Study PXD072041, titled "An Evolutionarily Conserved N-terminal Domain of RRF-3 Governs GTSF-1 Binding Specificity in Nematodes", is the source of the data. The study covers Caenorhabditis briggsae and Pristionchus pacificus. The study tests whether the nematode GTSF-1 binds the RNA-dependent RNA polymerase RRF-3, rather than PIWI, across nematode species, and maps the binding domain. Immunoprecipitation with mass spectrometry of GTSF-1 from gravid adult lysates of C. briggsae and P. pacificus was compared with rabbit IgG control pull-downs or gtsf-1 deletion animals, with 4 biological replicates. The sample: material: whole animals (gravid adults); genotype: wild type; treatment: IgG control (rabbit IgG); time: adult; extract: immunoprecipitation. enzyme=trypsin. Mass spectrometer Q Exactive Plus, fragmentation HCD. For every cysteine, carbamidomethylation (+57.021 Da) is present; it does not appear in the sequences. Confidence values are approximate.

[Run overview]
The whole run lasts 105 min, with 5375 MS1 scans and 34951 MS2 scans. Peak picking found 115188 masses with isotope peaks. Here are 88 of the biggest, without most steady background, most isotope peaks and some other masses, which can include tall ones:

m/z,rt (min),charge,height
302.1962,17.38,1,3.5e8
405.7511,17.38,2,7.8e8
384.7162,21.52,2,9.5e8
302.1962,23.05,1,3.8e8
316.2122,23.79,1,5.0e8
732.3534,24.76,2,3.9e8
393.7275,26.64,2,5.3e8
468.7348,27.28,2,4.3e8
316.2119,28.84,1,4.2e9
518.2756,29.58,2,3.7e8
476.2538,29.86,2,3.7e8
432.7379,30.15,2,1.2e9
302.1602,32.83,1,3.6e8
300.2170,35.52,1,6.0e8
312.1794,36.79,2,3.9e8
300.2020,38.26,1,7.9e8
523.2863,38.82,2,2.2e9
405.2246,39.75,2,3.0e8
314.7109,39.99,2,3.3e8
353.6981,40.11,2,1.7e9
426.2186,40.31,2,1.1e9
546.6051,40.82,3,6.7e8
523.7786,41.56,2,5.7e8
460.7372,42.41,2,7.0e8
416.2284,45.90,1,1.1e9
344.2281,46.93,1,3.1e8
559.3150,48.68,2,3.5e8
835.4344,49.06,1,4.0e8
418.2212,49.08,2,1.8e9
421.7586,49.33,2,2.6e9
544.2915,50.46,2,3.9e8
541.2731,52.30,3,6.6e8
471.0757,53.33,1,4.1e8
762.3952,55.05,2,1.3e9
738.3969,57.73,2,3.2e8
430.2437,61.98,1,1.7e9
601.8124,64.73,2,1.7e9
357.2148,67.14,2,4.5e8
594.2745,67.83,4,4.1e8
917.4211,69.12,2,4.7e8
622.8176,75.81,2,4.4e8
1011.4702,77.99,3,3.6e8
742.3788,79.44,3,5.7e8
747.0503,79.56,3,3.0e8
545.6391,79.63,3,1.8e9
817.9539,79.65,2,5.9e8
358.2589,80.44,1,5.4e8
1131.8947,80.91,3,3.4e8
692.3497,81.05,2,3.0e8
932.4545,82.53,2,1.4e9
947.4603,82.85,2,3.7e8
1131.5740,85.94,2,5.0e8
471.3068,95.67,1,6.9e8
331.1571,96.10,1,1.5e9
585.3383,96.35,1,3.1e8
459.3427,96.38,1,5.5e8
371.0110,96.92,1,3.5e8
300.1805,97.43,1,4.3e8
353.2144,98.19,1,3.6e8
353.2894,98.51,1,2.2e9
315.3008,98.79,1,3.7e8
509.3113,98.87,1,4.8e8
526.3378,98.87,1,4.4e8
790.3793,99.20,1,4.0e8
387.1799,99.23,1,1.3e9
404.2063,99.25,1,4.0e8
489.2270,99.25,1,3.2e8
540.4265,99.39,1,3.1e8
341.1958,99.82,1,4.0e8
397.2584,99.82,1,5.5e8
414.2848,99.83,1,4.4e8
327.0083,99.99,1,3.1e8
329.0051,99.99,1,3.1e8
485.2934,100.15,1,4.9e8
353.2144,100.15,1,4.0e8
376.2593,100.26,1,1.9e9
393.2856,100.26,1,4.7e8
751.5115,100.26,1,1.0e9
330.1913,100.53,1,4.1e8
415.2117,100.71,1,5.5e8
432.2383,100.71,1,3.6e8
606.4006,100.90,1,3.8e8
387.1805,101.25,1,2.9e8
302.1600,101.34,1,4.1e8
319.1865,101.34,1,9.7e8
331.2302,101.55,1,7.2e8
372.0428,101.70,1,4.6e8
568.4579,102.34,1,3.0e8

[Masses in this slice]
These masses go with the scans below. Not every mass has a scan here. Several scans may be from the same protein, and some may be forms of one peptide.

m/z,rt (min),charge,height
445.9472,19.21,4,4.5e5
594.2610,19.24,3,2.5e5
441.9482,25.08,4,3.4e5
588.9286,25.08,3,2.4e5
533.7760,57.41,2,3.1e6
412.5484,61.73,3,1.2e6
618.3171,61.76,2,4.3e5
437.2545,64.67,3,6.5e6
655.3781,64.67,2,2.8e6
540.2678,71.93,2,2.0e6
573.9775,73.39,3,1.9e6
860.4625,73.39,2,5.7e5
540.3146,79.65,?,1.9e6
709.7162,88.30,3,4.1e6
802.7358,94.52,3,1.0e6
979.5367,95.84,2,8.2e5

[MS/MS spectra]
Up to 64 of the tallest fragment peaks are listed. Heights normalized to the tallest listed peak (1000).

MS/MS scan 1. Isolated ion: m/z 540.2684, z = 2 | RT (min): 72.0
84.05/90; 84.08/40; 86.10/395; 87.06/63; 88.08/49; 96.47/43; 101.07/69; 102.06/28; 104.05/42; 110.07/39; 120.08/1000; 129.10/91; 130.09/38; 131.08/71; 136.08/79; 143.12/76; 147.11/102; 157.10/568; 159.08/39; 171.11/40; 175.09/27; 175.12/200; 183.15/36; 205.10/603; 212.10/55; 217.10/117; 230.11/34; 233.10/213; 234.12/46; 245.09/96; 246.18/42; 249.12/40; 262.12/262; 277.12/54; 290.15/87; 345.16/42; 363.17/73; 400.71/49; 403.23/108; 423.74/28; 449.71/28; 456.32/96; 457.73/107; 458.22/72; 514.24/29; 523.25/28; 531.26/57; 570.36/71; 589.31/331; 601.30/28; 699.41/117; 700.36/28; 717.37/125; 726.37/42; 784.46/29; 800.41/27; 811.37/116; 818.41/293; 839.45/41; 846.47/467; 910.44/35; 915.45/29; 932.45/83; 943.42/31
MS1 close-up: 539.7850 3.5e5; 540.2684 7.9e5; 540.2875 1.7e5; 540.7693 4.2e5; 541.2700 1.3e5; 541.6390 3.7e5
Top hit: FNTQWLDR
Chance of being right: 99%
From: Acetyl-CoA carboxylase (WBGene00095227, A0A2A6CU41, Pristionchus pacificus)
Matched peaks:
y1 +R 175.12
y2 +D 290.15
y3 +L 403.23
y4 +W 589.31
y5 +Q 717.37
y6 +T 818.41
y7 +N 932.45
b2 +FN 262.12
b3 +T 363.17
y6-H2O 800.41
y6-H2O 2+ 400.71
y7-H2O 2+ 457.73
y7-NH3 2+ 458.22
b2-NH3 245.09
b3-H2O 345.16
a2 234.12
precursor-H2O 2+ 531.26
int. TQ-H2O 212.10
int. TQ 230.11
imm Q-NH3 84.05
imm L/I 86.10
imm N 87.06
imm Q 101.07
imm F 120.08

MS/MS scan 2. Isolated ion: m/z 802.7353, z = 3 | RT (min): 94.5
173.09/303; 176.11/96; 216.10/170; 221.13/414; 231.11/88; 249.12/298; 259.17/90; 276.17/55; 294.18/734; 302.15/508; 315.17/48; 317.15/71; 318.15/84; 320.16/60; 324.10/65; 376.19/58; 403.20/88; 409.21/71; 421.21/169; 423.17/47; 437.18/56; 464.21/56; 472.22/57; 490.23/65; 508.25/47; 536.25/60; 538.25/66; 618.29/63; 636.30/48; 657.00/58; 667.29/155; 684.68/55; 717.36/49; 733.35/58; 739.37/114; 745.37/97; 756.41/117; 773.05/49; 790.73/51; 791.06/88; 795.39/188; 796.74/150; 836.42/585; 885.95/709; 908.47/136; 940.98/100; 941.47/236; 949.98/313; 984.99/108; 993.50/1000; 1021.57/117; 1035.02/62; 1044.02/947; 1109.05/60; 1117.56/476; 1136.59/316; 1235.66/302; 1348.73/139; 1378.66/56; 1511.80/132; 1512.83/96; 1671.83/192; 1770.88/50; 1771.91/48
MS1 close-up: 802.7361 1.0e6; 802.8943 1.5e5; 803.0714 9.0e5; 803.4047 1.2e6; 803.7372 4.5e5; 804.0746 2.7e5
Top hit: ATFTSQVCYLVDLLKEEDFK
Chance of being right: 99%
From: Acetyl-CoA carboxylase (WBGene00095227, A0A2A6CU41, Pristionchus pacificus)
Matched peaks:
y2 +FK 294.18
y3 +D 409.21
y4 +E 538.25
y5 +E 667.29
y6 +K 795.39
y7 +L 908.47
y8 +L 1021.57
y9 +D 1136.59
y10 +V 1235.66
y11 +L 1348.73
y12 +Y 1511.80
y12 2+ 756.41
y13 +C 1671.83
y13 2+ 836.42
y14 2+ +V 885.95
y15 2+ +Q 949.98
y16 2+ +S 993.50
y17 2+ +T 1044.02
y18 2+ +F 1117.56
y18 3+ 745.37
b2 +AT 173.09
b3 +F 320.16
b4 +T 421.21
b5 +S 508.25
b6 +Q 636.30
y2-H2O 276.17
y15-H2O 2+ 940.98
y15-NH3 2+ 941.47
y16-NH3 2+ 984.99
y17-H2O 2+ 1035.02
y18-NH3 2+ 1109.05
b3-H2O 302.15
b4-H2O 403.20
b5-H2O 490.23
b6-H2O 618.29
b7-H2O 717.36
precursor-H2O 3+ 796.74
int. SQ 216.10
int. TF-CO 221.13
int. TF-H2O 231.11
int. TF 249.12
int. SQV 315.17
int. TSQ 317.15
int. CY 324.10
int. VCY 423.17
int. CYL 437.18
int. FTSQ 464.21
int. VCYL 536.25

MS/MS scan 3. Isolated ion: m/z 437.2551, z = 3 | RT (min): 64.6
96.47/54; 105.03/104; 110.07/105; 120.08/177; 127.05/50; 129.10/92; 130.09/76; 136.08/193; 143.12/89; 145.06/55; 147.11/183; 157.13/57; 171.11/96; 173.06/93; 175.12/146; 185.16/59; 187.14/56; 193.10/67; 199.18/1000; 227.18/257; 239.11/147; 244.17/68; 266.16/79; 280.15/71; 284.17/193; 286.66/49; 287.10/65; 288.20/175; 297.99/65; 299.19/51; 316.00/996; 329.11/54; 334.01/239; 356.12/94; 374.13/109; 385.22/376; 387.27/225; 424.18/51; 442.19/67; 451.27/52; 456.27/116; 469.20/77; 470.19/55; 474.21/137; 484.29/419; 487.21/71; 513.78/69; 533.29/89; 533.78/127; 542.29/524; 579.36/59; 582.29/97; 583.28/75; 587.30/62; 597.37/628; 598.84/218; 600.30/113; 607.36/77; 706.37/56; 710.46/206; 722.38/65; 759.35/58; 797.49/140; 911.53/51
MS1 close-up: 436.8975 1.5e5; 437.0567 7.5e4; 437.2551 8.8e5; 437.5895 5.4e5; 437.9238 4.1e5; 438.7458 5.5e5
Top hit: LLGDNSLLVTHK
Chance of being right: 99%
From: Acetyl-CoA carboxylase (WBGene00095227, A0A2A6CU41, Pristionchus pacificus)
Matched peaks:
y1 +K 147.11
y2 +H 284.17
y3 +T 385.22
y4 +V 484.29
y5 +L 597.37
y5 2+ 299.19
y6 +L 710.46
y7 +S 797.49
y8 +N 911.53
y8 2+ 456.27
y9 2+ +D 513.78
y10 2+ +G 542.29
y11 2+ +L 598.84
b2 +LL 227.18
b6 600.30
y1-H2O 129.10
y1-NH3 130.09
y2-H2O 266.16
y5-H2O 579.36
y10-H2O 2+ 533.29
y10-NH3 2+ 533.78
b6-H2O 582.29
a2 199.18
int. LG-CO 143.12
int. GD-CO 145.06
int. LG 171.11
int. GD 173.06
int. TH 239.11
int. GDN 287.10
int. GDNS 374.13
int. LVTH 451.27
imm H 110.07

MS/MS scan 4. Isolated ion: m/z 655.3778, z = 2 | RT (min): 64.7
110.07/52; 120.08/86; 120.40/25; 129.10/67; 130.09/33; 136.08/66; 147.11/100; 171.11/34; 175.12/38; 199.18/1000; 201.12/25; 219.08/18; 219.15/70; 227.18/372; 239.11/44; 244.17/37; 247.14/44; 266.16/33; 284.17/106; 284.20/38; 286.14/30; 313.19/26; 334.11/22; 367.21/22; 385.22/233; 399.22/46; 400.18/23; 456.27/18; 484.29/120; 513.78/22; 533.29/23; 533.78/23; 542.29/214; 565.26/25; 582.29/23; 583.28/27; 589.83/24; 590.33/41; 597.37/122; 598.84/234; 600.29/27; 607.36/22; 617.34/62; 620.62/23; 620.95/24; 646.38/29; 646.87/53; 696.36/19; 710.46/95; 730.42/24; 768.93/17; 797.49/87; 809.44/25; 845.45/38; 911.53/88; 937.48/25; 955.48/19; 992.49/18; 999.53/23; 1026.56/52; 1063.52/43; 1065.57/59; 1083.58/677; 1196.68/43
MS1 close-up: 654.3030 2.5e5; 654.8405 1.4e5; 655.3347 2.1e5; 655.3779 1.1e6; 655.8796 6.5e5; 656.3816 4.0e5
Same neutral mass as scan 3, at another charge and at about the same time. The peaks in common include scan 3's y5, y6, y7, y8, y8 2+, y9 2+, y10 2+ and y11 2+.
Top hit: LLGDNSLLVTHK
Chance of being right: 99%
From: Acetyl-CoA carboxylase (WBGene00095227, A0A2A6CU41, Pristionchus pacificus)
Matched peaks:
y1 +K 147.11
y2 +H 284.17
y3 +T 385.22
y4 +V 484.29
y5 +L 597.37
y6 +L 710.46
y7 +S 797.49
y8 +N 911.53
y8 2+ 456.27
y9 +D 1026.56
y9 2+ 513.78
y10 +G 1083.58
y10 2+ 542.29
y11 +L 1196.68
y11 2+ 598.84
b2 +LL 227.18
b3 +G 284.20
b4 +D 399.22
y1-H2O 129.10
y1-NH3 130.09
y2-H2O 266.16
y3-H2O 367.21
y10-H2O 1065.57
y10-H2O 2+ 533.29
y10-NH3 2+ 533.78
y11-H2O 2+ 589.83
y11-NH3 2+ 590.33
b6-H2O 582.29
b6-NH3 583.28
b7-NH3 696.36
b8-NH3 809.44
a2 199.18
int. LG 171.11
int. SL 201.12
int. TH 239.11
int. LGD 286.14
int. LGDN 400.18
imm H 110.07

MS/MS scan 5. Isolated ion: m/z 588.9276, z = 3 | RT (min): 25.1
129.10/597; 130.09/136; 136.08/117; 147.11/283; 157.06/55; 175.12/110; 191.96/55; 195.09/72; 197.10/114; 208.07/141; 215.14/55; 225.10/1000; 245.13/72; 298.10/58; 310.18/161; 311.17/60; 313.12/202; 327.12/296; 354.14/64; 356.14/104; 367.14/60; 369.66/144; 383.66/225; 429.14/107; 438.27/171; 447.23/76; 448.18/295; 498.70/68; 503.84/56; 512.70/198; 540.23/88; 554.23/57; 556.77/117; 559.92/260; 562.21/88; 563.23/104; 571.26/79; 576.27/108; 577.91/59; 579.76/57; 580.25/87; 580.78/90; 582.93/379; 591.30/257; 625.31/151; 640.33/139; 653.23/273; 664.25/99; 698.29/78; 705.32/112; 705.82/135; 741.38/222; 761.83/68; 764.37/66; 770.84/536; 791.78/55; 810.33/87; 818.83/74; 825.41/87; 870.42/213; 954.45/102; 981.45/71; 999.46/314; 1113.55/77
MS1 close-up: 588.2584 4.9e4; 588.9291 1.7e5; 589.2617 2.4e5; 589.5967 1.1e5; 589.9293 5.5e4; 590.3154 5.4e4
Top hit: SHMCHLEETSDKYK
Chance of being right: 99%
From: Acetyl-CoA carboxylase (WBGene00095227, A0A2A6CU41, Pristionchus pacificus)
Matched peaks:
y1 +K 147.11
y2 +Y 310.18
y3 +K 438.27
y5 +SD 640.33
y6 +T 741.38
y7 +E 870.42
y8 +E 999.46
y9 2+ +L 556.77
y10 2+ +H 625.31
y11 2+ +C 705.32
y12 2+ +M 770.84
y13 3+ +H 559.92
b2 +SH 225.10
b3 +M 356.14
b5 +CH 653.23
b5 2+ 327.12
b6 2+ +L 383.66
b7 2+ +E 448.18
b8 2+ +E 512.70
b9 2+ +T 563.23
b11 2+ +SD 664.25
y1-H2O 129.10
y1-NH3 130.09
y8-H2O 981.45
y12-H2O 2+ 761.83
a2 197.10
precursor-H2O 3+ 582.93
int. CH 298.10
int. HMC 429.14
int. CHLE 540.23
imm Y 136.08

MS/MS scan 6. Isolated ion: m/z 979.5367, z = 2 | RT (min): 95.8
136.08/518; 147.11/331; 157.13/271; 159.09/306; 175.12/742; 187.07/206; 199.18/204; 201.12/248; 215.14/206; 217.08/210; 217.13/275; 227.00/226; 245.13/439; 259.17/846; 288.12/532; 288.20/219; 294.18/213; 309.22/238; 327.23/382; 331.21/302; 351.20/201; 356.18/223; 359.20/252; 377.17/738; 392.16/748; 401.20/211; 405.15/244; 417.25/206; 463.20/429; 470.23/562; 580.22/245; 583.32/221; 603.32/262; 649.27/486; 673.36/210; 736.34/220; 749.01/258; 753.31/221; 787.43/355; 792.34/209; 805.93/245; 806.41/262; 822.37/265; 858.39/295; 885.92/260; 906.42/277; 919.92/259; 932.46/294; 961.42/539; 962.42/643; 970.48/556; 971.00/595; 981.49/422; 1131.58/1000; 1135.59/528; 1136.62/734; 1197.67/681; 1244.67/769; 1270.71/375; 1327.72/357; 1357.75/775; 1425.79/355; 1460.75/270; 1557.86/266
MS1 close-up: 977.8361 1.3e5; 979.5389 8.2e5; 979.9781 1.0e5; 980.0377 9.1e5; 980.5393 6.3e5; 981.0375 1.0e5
Top hit: SEAISILLCALQELELR
Chance of being right: 99%
From: Acetyl-CoA carboxylase (WBGene00095227, A0A2A6CU41, Pristionchus pacificus)
Matched peaks:
y1 +R 175.12
y2 +L 288.20
y3 +E 417.25
y6 +QEL 787.43
y9 +CAL 1131.58
y10 +L 1244.67
y11 +L 1357.75
y13 +SI 1557.86
b2 +SE 217.08
b3 +A 288.12
b4 +I 401.20
b5-H2O 470.23

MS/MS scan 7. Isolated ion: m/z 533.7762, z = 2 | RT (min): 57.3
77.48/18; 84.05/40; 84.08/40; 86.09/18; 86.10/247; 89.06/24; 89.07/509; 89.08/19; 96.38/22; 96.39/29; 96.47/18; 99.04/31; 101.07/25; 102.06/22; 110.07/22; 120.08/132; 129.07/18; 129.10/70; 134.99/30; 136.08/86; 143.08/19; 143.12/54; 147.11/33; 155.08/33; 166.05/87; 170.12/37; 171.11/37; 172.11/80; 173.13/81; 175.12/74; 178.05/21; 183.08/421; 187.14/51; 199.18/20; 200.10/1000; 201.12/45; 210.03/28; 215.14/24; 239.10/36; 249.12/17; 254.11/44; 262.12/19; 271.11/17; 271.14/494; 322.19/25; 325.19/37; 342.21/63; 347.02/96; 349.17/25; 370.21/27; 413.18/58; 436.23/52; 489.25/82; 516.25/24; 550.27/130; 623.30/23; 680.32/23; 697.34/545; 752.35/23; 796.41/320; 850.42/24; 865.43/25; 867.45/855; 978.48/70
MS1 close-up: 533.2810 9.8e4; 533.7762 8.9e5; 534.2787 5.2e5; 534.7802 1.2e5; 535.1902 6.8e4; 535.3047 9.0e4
Top hit: AQAVFNNFR
Chance of being right: 99%
From: Acetyl-CoA carboxylase (WBGene00095227, A0A2A6CU41, Pristionchus pacificus)
Matched peaks:
y1 +R 175.12
y2 +F 322.19
y3 +N 436.23
y4 +N 550.27
y5 +F 697.34
y5 2+ 349.17
y6 +V 796.41
y7 +A 867.45
b2 +AQ 200.10
b3 +A 271.14
b4 +V 370.21
y5-NH3 680.32
y7-NH3 850.42
y8-NH3 978.48
b2-NH3 183.08
b3-NH3 254.11
a2 172.11
a4 342.21
int. AV-CO 143.12
int. AV 171.11
int. FN 262.12
imm Q-NH3 84.05
imm Q 101.07
imm F 120.08

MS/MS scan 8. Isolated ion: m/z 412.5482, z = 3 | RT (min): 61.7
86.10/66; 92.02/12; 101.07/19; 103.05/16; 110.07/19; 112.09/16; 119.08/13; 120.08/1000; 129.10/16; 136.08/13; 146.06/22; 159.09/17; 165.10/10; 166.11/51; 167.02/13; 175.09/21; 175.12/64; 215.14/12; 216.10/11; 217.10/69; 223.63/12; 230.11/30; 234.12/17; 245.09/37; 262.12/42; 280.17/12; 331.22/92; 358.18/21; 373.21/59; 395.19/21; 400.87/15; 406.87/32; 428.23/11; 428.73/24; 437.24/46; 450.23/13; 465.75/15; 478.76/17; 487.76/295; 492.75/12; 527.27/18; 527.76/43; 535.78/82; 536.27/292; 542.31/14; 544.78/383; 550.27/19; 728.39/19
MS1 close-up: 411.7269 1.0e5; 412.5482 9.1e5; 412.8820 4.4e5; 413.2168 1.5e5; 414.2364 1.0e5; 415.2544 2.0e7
Top hit: FNTQWLDRR
Chance of being right: 99%
From: Acetyl-CoA carboxylase (WBGene00095227, A0A2A6CU41, Pristionchus pacificus)
Matched peaks:
y1 +R 175.12
y2 +R 331.22
y2 2+ 166.11
y3 2+ +D 223.63
y4 2+ +L 280.17
y5 2+ +W 373.21
y6 2+ +Q 437.24
y7 2+ +T 487.76
y8 2+ +N 544.78
b2 +FN 262.12
y3-H2O 428.23
y4-NH3 542.31
y5-NH3 728.39
y6-NH3 2+ 428.73
y7-H2O 2+ 478.76
y8-H2O 2+ 535.78
y8-NH3 2+ 536.27
b2-NH3 245.09
a2 234.12
precursor-NH3 3+ 406.87
int. NT 216.10
int. TQ 230.11
imm L/I 86.10
imm Q 101.07
imm R-NH3 112.09
imm F 120.08
imm W 159.09

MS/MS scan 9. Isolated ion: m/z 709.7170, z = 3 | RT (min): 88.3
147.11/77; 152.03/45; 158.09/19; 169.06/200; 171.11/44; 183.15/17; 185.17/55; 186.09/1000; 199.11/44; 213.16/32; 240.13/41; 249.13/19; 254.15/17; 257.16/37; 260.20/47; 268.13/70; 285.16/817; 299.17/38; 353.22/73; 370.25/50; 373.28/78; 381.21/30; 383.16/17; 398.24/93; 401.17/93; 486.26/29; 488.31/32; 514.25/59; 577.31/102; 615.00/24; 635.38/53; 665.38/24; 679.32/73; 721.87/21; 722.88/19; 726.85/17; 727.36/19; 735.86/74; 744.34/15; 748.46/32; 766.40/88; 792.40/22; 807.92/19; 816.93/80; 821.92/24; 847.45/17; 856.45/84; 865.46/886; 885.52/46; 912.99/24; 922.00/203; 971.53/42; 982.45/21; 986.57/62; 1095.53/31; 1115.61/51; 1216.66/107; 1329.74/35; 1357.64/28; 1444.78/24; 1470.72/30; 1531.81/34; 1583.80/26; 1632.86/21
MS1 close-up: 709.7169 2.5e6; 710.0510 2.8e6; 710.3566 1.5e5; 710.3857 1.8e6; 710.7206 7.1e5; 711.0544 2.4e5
Top hit: GQVLPTSDLTETHIFDLIK
Chance of being right: 99%
From: Acetyl-CoA carboxylase (WBGene00095227, A0A2A6CU41, Pristionchus pacificus)
Matched peaks:
y1 +K 147.11
y2 +I 260.20
y3 +L 373.28
y4 +D 488.31
y5 +F 635.38
y6 +I 748.46
y7 +H 885.52
y8 +T 986.57
y9 +E 1115.61
y10 +T 1216.66
y11 +L 1329.74
y11 2+ 665.38
y12 +D 1444.78
y13 +S 1531.81
y13 2+ 766.40
y14 +T 1632.86
y14 2+ 816.93
y15 2+ +P 865.46
y16 2+ +L 922.00
y16 3+ 615.00
y17 2+ +V 971.53
b2 +GQ 186.09
b3 +V 285.16
b4 +L 398.24
y14-H2O 2+ 807.92
y15-H2O 2+ 856.45
y16-H2O 2+ 912.99
b2-NH3 169.06
b3-NH3 268.13
b4-NH3 381.21
a2 158.09
a3 257.16
a4 370.25
int. PT-CO 171.11
int. VL-CO 185.17
int. PT 199.11
int. VL 213.16
int. PTSD 401.17
int. PTSDL 514.25

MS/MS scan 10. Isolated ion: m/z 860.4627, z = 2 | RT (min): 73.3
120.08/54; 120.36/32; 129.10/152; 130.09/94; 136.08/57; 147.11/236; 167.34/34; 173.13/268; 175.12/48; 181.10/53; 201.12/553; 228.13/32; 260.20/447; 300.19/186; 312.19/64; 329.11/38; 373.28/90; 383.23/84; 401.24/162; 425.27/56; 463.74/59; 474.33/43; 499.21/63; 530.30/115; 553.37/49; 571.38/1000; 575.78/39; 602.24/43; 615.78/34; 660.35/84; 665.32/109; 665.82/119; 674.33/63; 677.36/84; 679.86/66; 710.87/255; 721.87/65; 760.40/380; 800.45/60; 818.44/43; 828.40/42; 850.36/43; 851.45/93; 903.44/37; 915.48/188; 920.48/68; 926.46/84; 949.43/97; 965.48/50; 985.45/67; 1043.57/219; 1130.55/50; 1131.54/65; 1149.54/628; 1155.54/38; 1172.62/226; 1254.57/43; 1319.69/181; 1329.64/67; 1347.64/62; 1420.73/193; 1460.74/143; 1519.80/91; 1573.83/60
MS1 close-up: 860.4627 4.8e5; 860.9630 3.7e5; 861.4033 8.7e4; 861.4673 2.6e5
Top hit: SIVTFEKDNDPTILK
Chance of being right: 99%
From: Acetyl-CoA carboxylase (WBGene00095227, A0A2A6CU41, Pristionchus pacificus)
Matched peaks:
y1 +K 147.11
y2 +L 260.20
y3 +I 373.28
y4 +T 474.33
y5 +P 571.38
y7 +ND 800.45
y8 +D 915.48
y9 +K 1043.57
y10 +E 1172.62
y11 +F 1319.69
y11 2+ 660.35
y12 +T 1420.73
y12 2+ 710.87
y13 +V 1519.80
y13 2+ 760.40
b2 +SI 201.12
b3 +V 300.19
b4 +T 401.24
b6 +FE 677.36
b8 +KD 920.48
b10 +ND 1149.54
b12 +PT 1347.64
b12 2+ 674.33
b13 +I 1460.74
b14 +L 1573.83
y1-H2O 129.10
y1-NH3 130.09
y5-H2O 553.37
b4-H2O 383.23
b5-H2O 530.30
b8-NH3 903.44
b10-H2O 1131.54
b12-H2O 1329.64
b12-H2O 2+ 665.32
b13-H2O 2+ 721.87
a2 173.13
precursor-H2O 2+ 851.45
int. PTI 312.19
int. PTIL 425.27
imm F 120.08
b12-H2O 2+ M+1 665.82

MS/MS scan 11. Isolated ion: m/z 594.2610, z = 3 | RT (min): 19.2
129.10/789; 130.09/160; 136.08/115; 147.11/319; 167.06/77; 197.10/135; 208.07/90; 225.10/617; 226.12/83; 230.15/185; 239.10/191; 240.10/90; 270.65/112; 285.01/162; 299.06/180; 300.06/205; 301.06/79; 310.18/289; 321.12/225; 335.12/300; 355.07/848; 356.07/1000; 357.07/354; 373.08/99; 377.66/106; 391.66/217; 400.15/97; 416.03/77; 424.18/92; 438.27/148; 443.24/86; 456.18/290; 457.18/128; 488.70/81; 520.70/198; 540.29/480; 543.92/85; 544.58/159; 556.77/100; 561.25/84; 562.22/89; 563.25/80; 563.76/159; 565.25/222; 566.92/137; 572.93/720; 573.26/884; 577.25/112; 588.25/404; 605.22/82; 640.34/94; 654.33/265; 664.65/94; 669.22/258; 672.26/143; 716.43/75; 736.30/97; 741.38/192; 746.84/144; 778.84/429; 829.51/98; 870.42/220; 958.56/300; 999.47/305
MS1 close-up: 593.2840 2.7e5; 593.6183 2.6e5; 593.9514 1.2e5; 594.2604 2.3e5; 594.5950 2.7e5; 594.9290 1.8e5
Against scan 5, this peptide measures about 16.00 Da heavier. Shared peaks include that scan's y1, y2, y3, y5, y6, y7, y8 and y9 2+. Moved by the same mass, divided by the ion's charge: that scan's b5 to 669.22, b5 2+ to 335.12, b6 2+ to 391.66, b7 2+ to 456.18, b8 2+ to 520.70.
Top hit: SHM[Oxidation]CHLEETSDKYK
Chance of being right: 99%
From: Acetyl-CoA carboxylase (WBGene00095227, A0A2A6CU41, Pristionchus pacificus)
Matched peaks:
y1 +K 147.11
y2 +Y 310.18
y3 +K 438.27
y5 +SD 640.34
y6 +T 741.38
y7 +E 870.42
y8 +E 999.47
y9 2+ +L 556.77
y12 2+ +M[Oxidation]CH 778.84
y13 3+ +H 565.25
b2 +SH 225.10
b5 +M[Oxidation]CH 669.22
b5 2+ 335.12
b6 2+ +L 391.66
b7 2+ +E 456.18
b8 2+ +E 520.70
b11 2+ +TSD 672.26
b12 2+ +K 736.30
y1-H2O 129.10
y1-NH3 130.09
y12-CH4SO 2+ 746.84
b5-CH4SO 605.22
b9-H2O 2+ 562.22
a2 197.10
precursor-CH4SO 3+ 572.93
precursor-H2O 3+ 588.25
imm Y 136.08
precursor-CH4SO 3+ M+1 573.26

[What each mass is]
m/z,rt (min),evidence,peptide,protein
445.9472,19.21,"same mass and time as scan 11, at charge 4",SHM[Oxidation]CHLEETSDKYK,Acetyl-CoA carboxylase (A0A2A6CU41)
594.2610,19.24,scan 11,SHM[Oxidation]CHLEETSDKYK,Acetyl-CoA carboxylase (A0A2A6CU41)
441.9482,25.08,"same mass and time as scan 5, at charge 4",SHMCHLEETSDKYK,Acetyl-CoA carboxylase (A0A2A6CU41)
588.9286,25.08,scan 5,SHMCHLEETSDKYK,Acetyl-CoA carboxylase (A0A2A6CU41)
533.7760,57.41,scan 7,AQAVFNNFR,Acetyl-CoA carboxylase (A0A2A6CU41)
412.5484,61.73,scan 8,FNTQWLDRR,Acetyl-CoA carboxylase (A0A2A6CU41)
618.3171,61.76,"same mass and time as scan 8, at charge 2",FNTQWLDRR,Acetyl-CoA carboxylase (A0A2A6CU41)
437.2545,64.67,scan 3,LLGDNSLLVTHK,Acetyl-CoA carboxylase (A0A2A6CU41)
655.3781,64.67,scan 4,LLGDNSLLVTHK,Acetyl-CoA carboxylase (A0A2A6CU41)
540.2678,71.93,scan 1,FNTQWLDR,Acetyl-CoA carboxylase (A0A2A6CU41)
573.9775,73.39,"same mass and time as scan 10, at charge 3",SIVTFEKDNDPTILK,Acetyl-CoA carboxylase (A0A2A6CU41)
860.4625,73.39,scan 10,SIVTFEKDNDPTILK,Acetyl-CoA carboxylase (A0A2A6CU41)
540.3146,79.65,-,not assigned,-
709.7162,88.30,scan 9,GQVLPTSDLTETHIFDLIK,Acetyl-CoA carboxylase (A0A2A6CU41)
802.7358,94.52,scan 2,ATFTSQVCYLVDLLKEEDFK,Acetyl-CoA carboxylase (A0A2A6CU41)
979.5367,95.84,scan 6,SEAISILLCALQELELR,Acetyl-CoA carboxylase (A0A2A6CU41)

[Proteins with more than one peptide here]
- Scans 1, 2, 3, 4, 5, 6, 7, 8, 9, 10 and 11: 9 peptides of Acetyl-CoA carboxylase (WBGene00095227, A0A2A6CU41, Pristionchus pacificus). These scans cover residues 568-604, 608-616, 645-653, 659-677, 709-720, 723-736 and 742-756 of its 2202 residues.